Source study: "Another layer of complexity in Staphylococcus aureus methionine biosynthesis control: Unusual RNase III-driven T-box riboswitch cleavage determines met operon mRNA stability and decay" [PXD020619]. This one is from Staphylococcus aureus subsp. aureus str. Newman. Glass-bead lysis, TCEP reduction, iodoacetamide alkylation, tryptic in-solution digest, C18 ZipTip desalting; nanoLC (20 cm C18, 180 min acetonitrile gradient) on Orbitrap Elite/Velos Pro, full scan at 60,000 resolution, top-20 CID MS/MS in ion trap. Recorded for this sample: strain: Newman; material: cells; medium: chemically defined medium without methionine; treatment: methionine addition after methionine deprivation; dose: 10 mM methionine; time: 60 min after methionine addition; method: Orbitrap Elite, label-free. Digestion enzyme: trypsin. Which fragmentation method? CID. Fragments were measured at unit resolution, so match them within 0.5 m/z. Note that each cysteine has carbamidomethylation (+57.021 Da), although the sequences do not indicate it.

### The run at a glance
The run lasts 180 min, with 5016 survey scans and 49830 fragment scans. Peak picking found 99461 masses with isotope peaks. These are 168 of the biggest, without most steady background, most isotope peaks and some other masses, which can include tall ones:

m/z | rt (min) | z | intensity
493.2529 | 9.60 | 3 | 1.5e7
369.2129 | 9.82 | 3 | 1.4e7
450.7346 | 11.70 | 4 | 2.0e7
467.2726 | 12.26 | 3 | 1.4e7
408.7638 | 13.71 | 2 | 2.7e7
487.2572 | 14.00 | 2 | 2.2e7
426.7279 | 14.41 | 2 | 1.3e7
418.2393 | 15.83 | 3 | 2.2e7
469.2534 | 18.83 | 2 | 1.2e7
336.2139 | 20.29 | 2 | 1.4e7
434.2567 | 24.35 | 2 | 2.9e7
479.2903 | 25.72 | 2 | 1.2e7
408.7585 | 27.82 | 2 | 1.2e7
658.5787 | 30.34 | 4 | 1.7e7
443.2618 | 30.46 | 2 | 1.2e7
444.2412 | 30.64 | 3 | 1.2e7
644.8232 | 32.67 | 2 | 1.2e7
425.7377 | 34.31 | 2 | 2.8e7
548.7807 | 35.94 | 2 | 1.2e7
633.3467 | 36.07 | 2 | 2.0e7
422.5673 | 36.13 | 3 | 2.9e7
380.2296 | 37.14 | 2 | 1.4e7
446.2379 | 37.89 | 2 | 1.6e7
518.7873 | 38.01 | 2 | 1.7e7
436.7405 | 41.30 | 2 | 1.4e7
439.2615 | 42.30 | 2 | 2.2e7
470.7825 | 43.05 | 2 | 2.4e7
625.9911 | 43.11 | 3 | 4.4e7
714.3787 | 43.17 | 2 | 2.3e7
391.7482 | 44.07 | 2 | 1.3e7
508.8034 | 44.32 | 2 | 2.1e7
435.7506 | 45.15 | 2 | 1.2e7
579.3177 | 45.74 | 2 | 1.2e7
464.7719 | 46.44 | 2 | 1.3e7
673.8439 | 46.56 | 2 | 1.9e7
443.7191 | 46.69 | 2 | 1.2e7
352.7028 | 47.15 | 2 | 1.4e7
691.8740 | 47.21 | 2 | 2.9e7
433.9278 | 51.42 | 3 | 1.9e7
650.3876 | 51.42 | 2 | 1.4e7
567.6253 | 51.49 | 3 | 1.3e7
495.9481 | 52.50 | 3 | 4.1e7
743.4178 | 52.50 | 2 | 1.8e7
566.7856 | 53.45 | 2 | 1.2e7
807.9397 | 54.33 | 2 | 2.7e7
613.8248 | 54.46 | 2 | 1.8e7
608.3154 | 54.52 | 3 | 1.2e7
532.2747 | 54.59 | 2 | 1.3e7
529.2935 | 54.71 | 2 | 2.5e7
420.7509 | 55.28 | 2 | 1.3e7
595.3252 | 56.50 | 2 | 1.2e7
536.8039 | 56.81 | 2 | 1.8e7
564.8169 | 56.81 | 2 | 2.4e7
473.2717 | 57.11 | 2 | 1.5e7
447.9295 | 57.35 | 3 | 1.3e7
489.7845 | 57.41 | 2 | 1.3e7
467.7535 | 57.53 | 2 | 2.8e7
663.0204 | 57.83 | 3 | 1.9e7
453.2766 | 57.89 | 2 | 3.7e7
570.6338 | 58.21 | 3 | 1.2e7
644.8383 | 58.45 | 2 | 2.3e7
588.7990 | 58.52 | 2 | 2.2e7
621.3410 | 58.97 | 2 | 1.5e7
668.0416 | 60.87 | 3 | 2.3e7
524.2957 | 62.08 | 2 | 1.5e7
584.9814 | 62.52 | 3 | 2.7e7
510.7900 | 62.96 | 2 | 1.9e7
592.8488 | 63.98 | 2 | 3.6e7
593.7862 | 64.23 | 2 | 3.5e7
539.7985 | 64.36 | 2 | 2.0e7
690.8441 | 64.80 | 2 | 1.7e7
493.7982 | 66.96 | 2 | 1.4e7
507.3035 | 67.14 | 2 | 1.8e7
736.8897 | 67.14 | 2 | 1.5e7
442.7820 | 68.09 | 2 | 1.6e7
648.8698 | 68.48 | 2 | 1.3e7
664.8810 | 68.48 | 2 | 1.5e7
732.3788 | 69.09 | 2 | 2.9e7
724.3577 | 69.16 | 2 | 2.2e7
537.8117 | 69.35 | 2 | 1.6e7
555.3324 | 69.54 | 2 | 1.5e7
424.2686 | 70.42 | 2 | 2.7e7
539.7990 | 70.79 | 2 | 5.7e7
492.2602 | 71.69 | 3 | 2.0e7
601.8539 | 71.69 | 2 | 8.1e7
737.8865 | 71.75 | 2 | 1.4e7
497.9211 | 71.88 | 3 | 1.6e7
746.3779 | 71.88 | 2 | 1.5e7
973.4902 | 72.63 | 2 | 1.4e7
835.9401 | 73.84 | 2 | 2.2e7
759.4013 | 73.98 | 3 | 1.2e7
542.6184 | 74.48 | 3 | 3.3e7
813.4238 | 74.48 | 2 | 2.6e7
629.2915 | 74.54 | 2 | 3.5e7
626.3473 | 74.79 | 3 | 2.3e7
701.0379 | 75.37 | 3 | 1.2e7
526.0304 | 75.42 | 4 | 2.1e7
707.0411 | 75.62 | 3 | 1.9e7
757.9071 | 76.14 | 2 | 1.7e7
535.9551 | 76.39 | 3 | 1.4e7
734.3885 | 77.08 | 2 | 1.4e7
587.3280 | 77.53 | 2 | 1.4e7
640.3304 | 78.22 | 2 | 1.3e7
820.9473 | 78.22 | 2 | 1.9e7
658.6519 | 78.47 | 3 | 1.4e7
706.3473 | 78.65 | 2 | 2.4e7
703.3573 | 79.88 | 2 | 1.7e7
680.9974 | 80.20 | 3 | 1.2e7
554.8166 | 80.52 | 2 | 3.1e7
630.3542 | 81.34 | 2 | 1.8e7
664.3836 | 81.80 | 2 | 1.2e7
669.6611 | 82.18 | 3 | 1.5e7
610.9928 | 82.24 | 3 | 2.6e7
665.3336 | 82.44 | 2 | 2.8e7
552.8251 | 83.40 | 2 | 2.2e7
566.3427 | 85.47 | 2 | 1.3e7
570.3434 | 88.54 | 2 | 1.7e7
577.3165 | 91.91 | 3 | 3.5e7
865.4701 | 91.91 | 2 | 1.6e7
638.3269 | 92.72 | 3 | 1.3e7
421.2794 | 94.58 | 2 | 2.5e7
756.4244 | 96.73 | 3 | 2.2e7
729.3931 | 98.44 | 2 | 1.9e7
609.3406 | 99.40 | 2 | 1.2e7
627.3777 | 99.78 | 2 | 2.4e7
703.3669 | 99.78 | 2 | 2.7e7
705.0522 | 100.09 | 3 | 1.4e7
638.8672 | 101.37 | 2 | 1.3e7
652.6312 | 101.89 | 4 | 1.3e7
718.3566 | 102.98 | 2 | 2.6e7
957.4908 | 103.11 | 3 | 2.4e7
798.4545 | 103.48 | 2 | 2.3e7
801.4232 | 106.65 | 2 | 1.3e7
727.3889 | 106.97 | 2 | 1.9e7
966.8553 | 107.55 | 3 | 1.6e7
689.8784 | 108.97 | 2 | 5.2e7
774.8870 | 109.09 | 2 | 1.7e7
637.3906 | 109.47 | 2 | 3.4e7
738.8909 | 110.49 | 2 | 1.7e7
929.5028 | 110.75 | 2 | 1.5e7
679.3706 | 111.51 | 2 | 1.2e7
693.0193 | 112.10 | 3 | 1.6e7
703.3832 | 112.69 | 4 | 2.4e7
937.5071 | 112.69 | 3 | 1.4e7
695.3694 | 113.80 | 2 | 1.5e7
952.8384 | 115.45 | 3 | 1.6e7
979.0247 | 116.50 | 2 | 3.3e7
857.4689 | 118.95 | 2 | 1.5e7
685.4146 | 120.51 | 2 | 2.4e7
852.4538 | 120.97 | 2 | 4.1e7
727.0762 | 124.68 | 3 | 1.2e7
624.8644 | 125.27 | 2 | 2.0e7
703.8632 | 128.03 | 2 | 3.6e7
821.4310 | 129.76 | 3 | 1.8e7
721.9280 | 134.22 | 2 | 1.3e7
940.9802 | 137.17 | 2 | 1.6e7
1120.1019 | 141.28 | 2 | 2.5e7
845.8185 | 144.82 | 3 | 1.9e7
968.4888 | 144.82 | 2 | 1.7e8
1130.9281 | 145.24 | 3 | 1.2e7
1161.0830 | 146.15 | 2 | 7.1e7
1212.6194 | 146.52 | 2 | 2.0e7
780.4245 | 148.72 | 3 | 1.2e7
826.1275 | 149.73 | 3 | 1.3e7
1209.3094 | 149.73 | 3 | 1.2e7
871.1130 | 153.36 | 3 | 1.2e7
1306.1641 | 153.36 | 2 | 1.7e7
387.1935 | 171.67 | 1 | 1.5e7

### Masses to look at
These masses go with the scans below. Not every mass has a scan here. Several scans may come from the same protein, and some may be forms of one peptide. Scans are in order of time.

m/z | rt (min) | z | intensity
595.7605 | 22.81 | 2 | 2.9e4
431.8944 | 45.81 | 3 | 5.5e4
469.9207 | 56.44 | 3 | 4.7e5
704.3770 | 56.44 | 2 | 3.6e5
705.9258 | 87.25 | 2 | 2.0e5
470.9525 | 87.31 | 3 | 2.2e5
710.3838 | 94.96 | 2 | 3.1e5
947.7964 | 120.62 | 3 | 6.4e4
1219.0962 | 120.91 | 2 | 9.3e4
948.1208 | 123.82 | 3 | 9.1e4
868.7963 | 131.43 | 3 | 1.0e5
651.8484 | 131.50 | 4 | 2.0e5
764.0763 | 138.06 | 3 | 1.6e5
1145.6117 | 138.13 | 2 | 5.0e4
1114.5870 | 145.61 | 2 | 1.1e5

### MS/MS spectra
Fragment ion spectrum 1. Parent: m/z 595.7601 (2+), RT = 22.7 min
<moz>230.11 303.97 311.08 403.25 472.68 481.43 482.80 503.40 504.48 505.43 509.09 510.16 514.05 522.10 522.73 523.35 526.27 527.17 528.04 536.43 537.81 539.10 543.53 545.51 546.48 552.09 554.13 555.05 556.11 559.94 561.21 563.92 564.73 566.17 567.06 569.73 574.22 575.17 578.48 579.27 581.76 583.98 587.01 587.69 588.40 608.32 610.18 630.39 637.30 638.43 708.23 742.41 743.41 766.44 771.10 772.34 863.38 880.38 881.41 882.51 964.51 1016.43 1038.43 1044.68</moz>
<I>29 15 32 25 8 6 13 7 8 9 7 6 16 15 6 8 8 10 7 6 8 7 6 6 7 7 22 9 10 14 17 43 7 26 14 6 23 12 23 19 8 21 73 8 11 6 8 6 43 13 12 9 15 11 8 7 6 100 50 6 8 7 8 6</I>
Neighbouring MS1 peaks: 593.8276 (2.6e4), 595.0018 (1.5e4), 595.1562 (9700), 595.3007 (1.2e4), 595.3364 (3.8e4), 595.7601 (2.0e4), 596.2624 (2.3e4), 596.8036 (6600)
Call: YM(ox)NEAYVER, confident, 99%
Peaks accounted for:
311.08 → b2
403.25 → y3
554.13 → b4
555.05 → b4 13C
566.17 → y4
587.01 → p-H2O²⁺
637.30 → y5
638.43 → y5 13C
766.44 → y6
863.38 → y7-NH3
880.38 → y7
881.41 → y7 13C
1016.43 → b8

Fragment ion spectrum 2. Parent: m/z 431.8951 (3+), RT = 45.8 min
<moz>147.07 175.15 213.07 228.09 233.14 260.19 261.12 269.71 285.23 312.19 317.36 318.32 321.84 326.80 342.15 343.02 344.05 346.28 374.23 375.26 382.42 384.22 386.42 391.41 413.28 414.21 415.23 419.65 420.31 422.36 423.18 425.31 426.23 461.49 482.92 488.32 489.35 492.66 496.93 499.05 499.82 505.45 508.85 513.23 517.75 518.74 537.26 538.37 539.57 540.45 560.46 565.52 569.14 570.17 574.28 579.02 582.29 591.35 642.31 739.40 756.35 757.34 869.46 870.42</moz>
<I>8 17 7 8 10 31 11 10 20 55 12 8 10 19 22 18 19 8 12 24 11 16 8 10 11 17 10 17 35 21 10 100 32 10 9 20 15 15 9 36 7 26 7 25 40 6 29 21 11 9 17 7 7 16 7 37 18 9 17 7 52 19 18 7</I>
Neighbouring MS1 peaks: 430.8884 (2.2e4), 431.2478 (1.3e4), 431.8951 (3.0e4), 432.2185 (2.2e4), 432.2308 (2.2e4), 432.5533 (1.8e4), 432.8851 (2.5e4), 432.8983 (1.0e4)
Call: HFVEENLLHR, confident, 99%
Peaks accounted for:
175.15 → y1
213.07 → y3²⁺
269.71 → y4²⁺
285.23 → b2
312.19 → y2
321.84 → b5²⁺
326.80 → y5²⁺
384.22 → b3
386.42 → y9³⁺
391.41 → y6²⁺
425.31 → y3
426.23 → y3 13C
482.92 → b8-H2O²⁺
505.45 → y8²⁺
513.23 → b4
538.37 → y4
560.46 → b9²⁺
579.02 → y9²⁺
642.31 → b5
739.40 → b6-NH3
756.35 → b6
757.34 → b6 13C
869.46 → b7
870.42 → b7 13C

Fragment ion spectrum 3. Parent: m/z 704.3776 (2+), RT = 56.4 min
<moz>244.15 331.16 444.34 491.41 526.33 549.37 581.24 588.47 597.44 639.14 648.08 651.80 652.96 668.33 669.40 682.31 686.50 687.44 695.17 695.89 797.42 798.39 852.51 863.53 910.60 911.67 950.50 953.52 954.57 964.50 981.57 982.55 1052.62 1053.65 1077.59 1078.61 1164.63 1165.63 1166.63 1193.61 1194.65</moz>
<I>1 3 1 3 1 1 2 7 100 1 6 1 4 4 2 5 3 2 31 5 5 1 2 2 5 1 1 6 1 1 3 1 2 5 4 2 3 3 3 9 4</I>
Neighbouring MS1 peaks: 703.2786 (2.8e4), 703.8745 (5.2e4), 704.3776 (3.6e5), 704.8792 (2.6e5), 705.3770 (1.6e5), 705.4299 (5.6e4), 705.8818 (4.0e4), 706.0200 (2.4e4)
Call: ITPDALESHISPK, confident, 99%
Peaks accounted for:
244.15 → y2
331.16 → y3
444.34 → y4
491.41 → y9²⁺
588.47 → y11-H2O²⁺
597.44 → y11²⁺
648.08 → y12²⁺
668.33 → y6
669.40 → y6 13C
695.17 → p-H2O²⁺
797.42 → y7
798.39 → y7 13C
910.60 → y8
911.67 → y8 13C
981.57 → y9
982.55 → y9 13C
1077.59 → b10
1164.63 → b11
1193.61 → y11
1194.65 → y11 13C

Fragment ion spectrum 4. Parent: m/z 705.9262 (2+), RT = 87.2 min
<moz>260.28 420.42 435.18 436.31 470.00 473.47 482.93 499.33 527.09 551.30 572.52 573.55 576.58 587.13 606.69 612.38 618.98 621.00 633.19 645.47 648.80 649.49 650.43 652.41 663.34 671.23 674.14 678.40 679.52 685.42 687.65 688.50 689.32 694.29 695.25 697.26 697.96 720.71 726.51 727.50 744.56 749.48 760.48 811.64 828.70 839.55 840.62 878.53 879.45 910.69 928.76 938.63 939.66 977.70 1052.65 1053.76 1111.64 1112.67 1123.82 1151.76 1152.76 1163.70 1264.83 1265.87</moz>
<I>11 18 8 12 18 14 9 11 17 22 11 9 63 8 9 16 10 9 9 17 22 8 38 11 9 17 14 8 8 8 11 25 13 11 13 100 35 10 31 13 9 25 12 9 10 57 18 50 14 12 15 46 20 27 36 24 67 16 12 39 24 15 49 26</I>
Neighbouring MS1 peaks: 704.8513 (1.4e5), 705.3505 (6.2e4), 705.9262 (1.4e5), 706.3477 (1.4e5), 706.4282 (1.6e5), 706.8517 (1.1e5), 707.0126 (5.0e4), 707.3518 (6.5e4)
Call: RNEVLNIVNVLK, confident, 99%
Peaks accounted for:
260.28 → y2
473.47 → y4
499.33 → b4
572.52 → y5
576.58 → b10²⁺
612.38 → b5
685.42 → y6
697.26 → p-H2O²⁺
726.51 → b6
727.50 → b6 13C
839.55 → b7
840.62 → b7 13C
938.63 → b8
939.66 → b8 13C
1052.65 → b9
1053.76 → b9 13C
1151.76 → b10
1152.76 → b10 13C
1264.83 → b11
1265.87 → b11 13C

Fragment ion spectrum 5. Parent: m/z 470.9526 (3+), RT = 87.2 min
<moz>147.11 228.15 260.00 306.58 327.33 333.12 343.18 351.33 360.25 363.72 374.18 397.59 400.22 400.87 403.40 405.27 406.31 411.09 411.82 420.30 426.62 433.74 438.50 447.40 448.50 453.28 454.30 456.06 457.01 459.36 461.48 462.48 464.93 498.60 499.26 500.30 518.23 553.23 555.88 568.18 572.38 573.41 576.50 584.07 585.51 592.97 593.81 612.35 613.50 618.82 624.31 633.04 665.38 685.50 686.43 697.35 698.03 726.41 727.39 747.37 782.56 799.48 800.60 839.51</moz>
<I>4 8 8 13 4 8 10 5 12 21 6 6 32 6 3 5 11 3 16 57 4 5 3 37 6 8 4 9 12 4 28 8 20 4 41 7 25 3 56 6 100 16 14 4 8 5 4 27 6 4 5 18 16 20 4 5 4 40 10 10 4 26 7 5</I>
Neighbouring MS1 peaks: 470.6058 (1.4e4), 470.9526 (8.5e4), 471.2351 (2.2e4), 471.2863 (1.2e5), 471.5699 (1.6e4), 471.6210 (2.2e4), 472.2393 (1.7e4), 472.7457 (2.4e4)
The same neutral mass as scan 4, in a different charge state and at about the same time. The peaks in common include that scan's b4, b5, b6, b7, b10²⁺, y5 and y6.
Call: RNEVLNIVNVLK, confident, 99%
Peaks accounted for:
147.11 → y1
343.18 → y6²⁺
363.72 → b6²⁺
400.22 → b3 or y7²⁺
420.30 → b7²⁺
457.01 → y8²⁺
464.93 → p-H2O³⁺
499.26 → b4
500.30 → b4 13C
572.38 → y5
573.41 → y5 13C
576.50 → b10²⁺
612.35 → b5
613.50 → b5 13C
633.04 → b11²⁺
685.50 → y6
686.43 → y6 13C
726.41 → b6
727.39 → b6 13C
799.48 → y7
800.60 → y7 13C
839.51 → b7

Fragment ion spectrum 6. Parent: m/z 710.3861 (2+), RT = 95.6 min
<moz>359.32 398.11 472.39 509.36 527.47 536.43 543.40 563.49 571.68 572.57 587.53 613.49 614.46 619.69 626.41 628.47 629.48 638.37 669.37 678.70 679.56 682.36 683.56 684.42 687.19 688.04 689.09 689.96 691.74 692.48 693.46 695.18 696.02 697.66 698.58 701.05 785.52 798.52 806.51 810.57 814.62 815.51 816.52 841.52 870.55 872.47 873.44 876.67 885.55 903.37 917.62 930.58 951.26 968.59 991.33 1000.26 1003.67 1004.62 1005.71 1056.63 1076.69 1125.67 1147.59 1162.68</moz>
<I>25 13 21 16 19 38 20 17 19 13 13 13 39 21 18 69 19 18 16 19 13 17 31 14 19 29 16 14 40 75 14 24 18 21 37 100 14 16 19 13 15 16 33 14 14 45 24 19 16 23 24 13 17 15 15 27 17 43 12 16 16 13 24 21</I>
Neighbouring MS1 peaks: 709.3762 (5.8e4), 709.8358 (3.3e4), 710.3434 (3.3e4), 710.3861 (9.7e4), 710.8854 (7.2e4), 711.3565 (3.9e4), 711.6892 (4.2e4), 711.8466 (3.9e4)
Call: no reliable match

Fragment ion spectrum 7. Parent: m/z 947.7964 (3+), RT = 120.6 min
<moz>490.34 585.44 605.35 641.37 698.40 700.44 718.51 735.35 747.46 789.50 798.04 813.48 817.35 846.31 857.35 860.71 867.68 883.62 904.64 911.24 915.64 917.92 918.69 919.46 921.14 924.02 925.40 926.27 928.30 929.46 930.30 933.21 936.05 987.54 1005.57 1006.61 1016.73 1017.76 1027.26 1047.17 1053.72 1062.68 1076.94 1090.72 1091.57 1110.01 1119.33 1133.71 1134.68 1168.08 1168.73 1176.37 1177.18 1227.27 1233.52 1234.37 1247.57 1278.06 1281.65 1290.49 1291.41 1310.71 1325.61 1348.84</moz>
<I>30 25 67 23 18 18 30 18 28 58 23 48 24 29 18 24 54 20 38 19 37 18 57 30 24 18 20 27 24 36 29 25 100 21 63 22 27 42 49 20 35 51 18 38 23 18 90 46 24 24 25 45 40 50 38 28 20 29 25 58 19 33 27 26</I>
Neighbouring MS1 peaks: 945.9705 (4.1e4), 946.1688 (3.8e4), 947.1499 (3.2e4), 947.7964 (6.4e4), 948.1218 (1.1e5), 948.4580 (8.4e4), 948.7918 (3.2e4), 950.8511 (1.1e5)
Call: YHFSYDPEEIIVTNGASEAIDTTLR, probable, 90%
Peaks accounted for:
490.34 → y4
605.35 → y5
641.37 → b10²⁺
698.40 → b5
718.51 → y6
747.46 → b12²⁺
789.50 → y7
798.04 → b13²⁺
813.48 → b6
883.62 → b15²⁺
918.69 → y8
1005.57 → y9
1006.61 → y9 13C
1027.26 → b18²⁺
1053.72 → b19-H2O²⁺
1062.68 → b19²⁺
1119.33 → b20²⁺
1133.71 → y11
1134.68 → y11 13C
1227.27 → b22²⁺
1247.57 → y12
1281.65 → b10
1348.84 → y13

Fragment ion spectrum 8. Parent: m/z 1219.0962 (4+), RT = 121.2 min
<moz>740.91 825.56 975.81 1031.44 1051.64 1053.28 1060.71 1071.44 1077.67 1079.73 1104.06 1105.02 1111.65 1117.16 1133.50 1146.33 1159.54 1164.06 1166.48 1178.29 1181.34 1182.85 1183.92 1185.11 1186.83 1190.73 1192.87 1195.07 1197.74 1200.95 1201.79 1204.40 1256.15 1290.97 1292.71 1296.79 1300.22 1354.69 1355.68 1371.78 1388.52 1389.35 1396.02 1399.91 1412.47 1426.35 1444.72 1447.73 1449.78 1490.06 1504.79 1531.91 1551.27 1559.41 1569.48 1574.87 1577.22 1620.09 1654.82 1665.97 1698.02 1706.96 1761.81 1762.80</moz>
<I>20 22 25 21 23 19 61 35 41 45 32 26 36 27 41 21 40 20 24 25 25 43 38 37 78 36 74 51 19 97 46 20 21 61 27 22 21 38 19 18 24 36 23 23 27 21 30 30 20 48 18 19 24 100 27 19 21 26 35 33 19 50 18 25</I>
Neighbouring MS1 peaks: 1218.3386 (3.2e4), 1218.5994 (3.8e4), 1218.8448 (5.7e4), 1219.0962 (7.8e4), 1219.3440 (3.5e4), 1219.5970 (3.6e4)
Call: no reliable match

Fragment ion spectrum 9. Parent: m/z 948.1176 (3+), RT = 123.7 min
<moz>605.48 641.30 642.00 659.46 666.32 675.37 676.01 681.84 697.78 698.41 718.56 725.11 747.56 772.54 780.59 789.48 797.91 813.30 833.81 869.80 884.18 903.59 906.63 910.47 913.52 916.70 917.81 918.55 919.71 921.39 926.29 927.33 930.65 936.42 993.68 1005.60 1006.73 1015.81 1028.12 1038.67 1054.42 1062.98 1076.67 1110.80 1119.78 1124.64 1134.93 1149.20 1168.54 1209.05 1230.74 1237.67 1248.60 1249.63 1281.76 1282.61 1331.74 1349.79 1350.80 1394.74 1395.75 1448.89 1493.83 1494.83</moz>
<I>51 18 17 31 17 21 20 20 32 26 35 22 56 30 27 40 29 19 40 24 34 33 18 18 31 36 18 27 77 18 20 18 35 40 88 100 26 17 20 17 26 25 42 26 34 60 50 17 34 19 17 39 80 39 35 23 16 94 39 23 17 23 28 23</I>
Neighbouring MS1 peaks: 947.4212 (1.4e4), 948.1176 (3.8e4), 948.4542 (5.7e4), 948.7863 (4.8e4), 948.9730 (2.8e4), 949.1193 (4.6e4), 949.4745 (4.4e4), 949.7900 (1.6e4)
Compared with scan 7, this peptide measures about 0.96 Da heavier. Shared peaks include that scan's b13²⁺, b19²⁺, b20²⁺, y5, y6, y7, y8 and y9.
Call: YHFSYDPEEIIVTN(deam)GASEAIDTTLR, probable, 90%
Peaks accounted for:
605.48 → y5
641.30 → b10²⁺
675.37 → y13²⁺
698.41 → b5
718.56 → y6
725.11 → y14²⁺
747.56 → b12²⁺
772.54 → y7-NH3 or y15-H2O²⁺
789.48 → y7
797.91 → b13²⁺
813.30 → b6
884.18 → b15²⁺
910.47 → b7
918.55 → y8
919.71 → b16²⁺
1005.60 → y9
1006.73 → y9 13C
1015.81 → y19²⁺
1062.98 → b19²⁺
1076.67 → y10
1110.80 → b20-H2O²⁺
1119.78 → b20²⁺
1168.54 → b9
1230.74 → y12-H2O
1248.60 → y12
1249.63 → y12 13C
1281.76 → b10
1282.61 → b10 13C
1349.79 → y13
1350.80 → y13 13C
1394.74 → b11
1395.75 → b11 13C
1448.89 → y14
1493.83 → b12
1494.83 → b12 13C

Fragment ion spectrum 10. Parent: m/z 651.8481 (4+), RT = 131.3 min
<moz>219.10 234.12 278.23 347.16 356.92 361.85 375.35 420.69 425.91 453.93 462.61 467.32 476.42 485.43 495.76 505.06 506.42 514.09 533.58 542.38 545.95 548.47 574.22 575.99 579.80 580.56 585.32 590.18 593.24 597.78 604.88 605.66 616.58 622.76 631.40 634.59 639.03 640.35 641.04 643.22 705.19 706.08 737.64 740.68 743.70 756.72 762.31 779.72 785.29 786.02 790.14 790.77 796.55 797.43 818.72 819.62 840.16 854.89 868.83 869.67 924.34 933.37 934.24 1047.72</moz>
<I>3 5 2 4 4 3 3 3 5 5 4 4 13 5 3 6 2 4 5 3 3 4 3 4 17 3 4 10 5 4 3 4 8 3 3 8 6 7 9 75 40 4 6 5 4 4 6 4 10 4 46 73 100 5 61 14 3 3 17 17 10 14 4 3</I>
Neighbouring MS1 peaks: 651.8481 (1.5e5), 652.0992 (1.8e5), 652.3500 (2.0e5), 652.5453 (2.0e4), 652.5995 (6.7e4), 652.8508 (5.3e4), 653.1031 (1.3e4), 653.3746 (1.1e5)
Call: SMTGHLLGATGGIEAIFSALSIKDSK, confident, 99%
Peaks accounted for:
219.10 → b2
234.12 → y2
476.42 → b10-H2O²⁺
579.80 → y17³⁺
590.18 → y5 or b13-H2O²⁺
705.19 → y13²⁺
785.29 → b24-H2O³⁺
790.14 → y15²⁺
790.77 → y7
796.55 → y24³⁺
818.72 → y16²⁺
868.83 → y17²⁺
924.34 → y19-H2O²⁺ or y19-NH3²⁺
933.37 → y19²⁺

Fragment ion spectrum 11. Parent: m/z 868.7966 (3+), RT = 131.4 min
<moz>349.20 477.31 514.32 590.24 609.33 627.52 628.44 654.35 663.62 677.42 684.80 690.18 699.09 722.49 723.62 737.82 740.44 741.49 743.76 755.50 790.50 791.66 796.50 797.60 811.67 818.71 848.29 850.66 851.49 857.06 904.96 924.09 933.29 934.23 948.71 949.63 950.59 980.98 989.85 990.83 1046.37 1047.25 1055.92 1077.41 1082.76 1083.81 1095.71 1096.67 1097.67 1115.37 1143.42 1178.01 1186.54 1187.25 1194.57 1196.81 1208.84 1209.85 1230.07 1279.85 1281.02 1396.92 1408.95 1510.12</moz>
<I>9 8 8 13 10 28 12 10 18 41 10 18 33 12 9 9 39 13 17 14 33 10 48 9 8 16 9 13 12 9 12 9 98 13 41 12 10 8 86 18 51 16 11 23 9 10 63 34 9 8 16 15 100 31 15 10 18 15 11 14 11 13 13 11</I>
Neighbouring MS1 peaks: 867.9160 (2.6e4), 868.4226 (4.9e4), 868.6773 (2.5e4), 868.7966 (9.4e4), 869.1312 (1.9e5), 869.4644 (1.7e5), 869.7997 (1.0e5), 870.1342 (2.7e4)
Same neutral mass as scan 10, at another charge and at about the same time. Shared peaks include that scan's y7, y16²⁺, y19²⁺ and y24³⁺.
Call: SMTGHLLGATGGIEAIFSALSIKDSK, confident, 99%
Peaks accounted for:
349.20 → y3
477.31 → y4
514.32 → b5
590.24 → y5 or b13-H2O²⁺
609.33 → b6-H2O
627.52 → b6
628.44 → b6 13C
663.62 → b14²⁺
677.42 → y6
690.18 → b15-H2O²⁺
699.09 → b15²⁺
722.49 → b7-H2O
740.44 → b7
741.49 → b7 13C
743.76 → y22³⁺
755.50 → b16²⁺
790.50 → y7
791.66 → y7 13C
796.50 → y24³⁺
818.71 → y16²⁺
904.96 → y18²⁺
933.29 → y19²⁺
948.71 → y9
949.63 → y9 13C
989.85 → y20²⁺
1046.37 → y21²⁺
1083.81 → b12
1095.71 → y10
1096.67 → y10 13C
1143.42 → y23²⁺
1186.54 → b24²⁺
1196.81 → b13
1208.84 → y11
1209.85 → y11 13C
1230.07 → b25²⁺
1279.85 → y12
1281.02 → y12 13C
1396.92 → b15
1408.95 → y13

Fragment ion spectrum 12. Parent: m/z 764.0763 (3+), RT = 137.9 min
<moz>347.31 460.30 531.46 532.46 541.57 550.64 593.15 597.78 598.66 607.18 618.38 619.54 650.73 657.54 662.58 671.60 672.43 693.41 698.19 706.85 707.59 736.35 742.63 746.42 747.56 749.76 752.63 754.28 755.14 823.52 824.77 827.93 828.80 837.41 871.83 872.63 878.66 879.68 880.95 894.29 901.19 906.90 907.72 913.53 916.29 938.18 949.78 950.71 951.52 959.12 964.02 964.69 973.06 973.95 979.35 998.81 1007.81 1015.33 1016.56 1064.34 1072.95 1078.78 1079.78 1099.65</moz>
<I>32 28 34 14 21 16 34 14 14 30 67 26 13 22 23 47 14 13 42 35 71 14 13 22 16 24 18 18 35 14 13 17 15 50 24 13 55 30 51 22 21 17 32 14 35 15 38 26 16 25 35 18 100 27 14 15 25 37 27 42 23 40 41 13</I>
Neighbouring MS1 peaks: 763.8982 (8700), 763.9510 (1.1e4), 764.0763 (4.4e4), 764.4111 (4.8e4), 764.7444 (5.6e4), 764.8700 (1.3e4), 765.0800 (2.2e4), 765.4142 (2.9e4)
Call: SM(ox)TGHLLGATGGIEAIFSALSIK, confident, 99%
Peaks accounted for:
347.31 → y3
460.30 → y4
531.46 → y5
532.46 → y5 13C
541.57 → b12-H2O²⁺
550.64 → b12²⁺
607.18 → b13²⁺
618.38 → y6
619.54 → y6 13C
662.58 → b14-H2O²⁺
671.60 → b14²⁺
706.85 → b15²⁺
837.41 → b17²⁺
878.66 → y8
879.68 → y8 13C
916.29 → b19²⁺
949.78 → y9 or y19²⁺
1072.95 → b22²⁺
1078.78 → y10
1099.65 → b12

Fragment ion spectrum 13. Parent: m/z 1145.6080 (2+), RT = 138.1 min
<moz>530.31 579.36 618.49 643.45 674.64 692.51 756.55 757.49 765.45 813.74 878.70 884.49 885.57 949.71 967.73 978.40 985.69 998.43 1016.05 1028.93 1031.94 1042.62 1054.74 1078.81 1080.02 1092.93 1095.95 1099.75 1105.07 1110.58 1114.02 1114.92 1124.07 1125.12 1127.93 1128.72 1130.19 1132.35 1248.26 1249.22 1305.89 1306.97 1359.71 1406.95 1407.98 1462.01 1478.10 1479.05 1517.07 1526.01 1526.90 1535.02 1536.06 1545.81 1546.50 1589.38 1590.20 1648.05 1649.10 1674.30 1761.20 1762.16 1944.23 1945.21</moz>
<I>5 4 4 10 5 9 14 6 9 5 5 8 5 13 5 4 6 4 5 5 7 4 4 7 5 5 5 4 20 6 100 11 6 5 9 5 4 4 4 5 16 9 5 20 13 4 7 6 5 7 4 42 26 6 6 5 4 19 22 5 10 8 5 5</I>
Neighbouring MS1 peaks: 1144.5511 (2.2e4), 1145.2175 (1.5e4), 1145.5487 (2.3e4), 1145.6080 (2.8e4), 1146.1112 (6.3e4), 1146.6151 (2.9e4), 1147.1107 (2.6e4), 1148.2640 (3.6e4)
Same neutral mass as scan 12, at another charge and at about the same time. The peaks in common include that scan's b12, y6, y8 and y10.
Call: SM(ox)TGHLLGATGGIEAIFSALSIK, confident, 99%
Peaks accounted for:
530.31 → b5
618.49 → y6
643.45 → b6
756.55 → b7
757.49 → b7 13C
765.45 → y7
878.70 → y8
884.49 → b9
885.57 → b9 13C
949.71 → y9
967.73 → b10-H2O
978.40 → y20²⁺
985.69 → b10
1028.93 → y21²⁺
1042.62 → b11
1078.81 → y10
1099.75 → b12
1305.89 → y13
1306.97 → y13 13C
1406.95 → y14
1407.98 → y14 13C
1478.10 → y15
1479.05 → y15 13C
1517.07 → y16-H2O
1526.01 → b16
1526.90 → b16 13C
1535.02 → y16
1536.06 → y16 13C
1648.05 → y17
1649.10 → y17 13C
1761.20 → y18
1762.16 → y18 13C
1944.23 → b20
1945.21 → b20 13C

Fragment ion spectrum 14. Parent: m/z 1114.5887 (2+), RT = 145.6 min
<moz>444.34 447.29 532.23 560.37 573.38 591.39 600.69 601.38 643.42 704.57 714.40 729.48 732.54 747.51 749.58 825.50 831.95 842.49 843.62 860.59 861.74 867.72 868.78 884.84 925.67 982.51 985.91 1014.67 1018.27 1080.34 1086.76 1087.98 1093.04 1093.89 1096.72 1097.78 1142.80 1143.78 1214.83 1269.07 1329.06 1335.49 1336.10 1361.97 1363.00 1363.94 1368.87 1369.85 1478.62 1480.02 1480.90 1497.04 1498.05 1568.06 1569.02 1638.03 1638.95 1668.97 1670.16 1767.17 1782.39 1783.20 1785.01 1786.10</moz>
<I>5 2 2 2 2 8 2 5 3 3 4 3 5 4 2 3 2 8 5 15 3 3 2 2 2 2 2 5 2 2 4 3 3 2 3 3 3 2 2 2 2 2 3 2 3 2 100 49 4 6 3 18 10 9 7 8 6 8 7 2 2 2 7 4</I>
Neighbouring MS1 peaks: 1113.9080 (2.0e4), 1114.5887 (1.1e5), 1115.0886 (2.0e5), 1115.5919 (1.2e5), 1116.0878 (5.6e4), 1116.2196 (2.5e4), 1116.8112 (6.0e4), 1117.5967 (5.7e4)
Call: LGFEITAQPEGAFYIFPSIK, confident, 99%
Peaks accounted for:
444.34 → y4
447.29 → b4
560.37 → b5
591.39 → y5
643.42 → b6-H2O
714.40 → b7-H2O
732.54 → b7
842.49 → b8-H2O
860.59 → b8
861.74 → b8 13C
867.72 → y7
868.78 → y7 13C
1014.67 → y8
1086.76 → b10
1142.80 → y10
1214.83 → b12
1361.97 → b13
1368.87 → y12
1369.85 → y12 13C
1480.02 → y13-NH3
1480.90 → y13-NH3 13C
1497.04 → y13
1498.05 → y13 13C
1568.06 → y14
1569.02 → y14 13C
1638.03 → b15
1638.95 → b15 13C
1668.97 → y15
1670.16 → y15 13C
1785.01 → b16
1786.10 → b16 13C

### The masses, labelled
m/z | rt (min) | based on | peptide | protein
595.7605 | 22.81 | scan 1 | YM(ox)NEAYVER | Aminotransferase (A0A0H3K7A7)
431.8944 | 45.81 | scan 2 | HFVEENLLHR | recG
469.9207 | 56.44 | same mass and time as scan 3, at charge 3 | ITPDALESHISPK | Aminotransferase (A0A0H3K7A7)
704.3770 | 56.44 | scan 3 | ITPDALESHISPK | Aminotransferase (A0A0H3K7A7)
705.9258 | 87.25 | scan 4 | RNEVLNIVNVLK | Aminotransferase (A0A0H3K7A7)
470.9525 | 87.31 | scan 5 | RNEVLNIVNVLK | Aminotransferase (A0A0H3K7A7)
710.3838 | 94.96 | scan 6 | unassigned | -
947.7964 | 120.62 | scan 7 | YHFSYDPEEIIVTNGASEAIDTTLR | Aminotransferase (A0A0H3K7A7)
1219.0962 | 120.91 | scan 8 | unassigned | -
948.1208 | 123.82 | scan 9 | YHFSYDPEEIIVTN(deam)GASEAIDTTLR | Aminotransferase (A0A0H3K7A7)
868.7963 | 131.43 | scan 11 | SMTGHLLGATGGIEAIFSALSIKDSK | fabF
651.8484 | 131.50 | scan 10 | SMTGHLLGATGGIEAIFSALSIKDSK | fabF
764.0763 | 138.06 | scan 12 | SM(ox)TGHLLGATGGIEAIFSALSIK | fabF
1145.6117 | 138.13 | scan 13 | SM(ox)TGHLLGATGGIEAIFSALSIK | fabF
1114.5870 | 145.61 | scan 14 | LGFEITAQPEGAFYIFPSIK | Aminotransferase (A0A0H3K7A7)

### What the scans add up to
- Scans 1, 3, 4, 5, 7, 9 and 14: 5 peptides of Aminotransferase (NWMN_0919, A0A0H3K7A7). These scans cover residues 82-106, 148-160, 179-190, 286-294 and 305-324 of its 384 residues.
- Scans 10, 11, 12 and 13: 2 peptides of 3-oxoacyl-[acyl-carrier-protein] synthase 2 (fabF, Q5TKS0). These scans cover residues 330-355 of its 403 residues.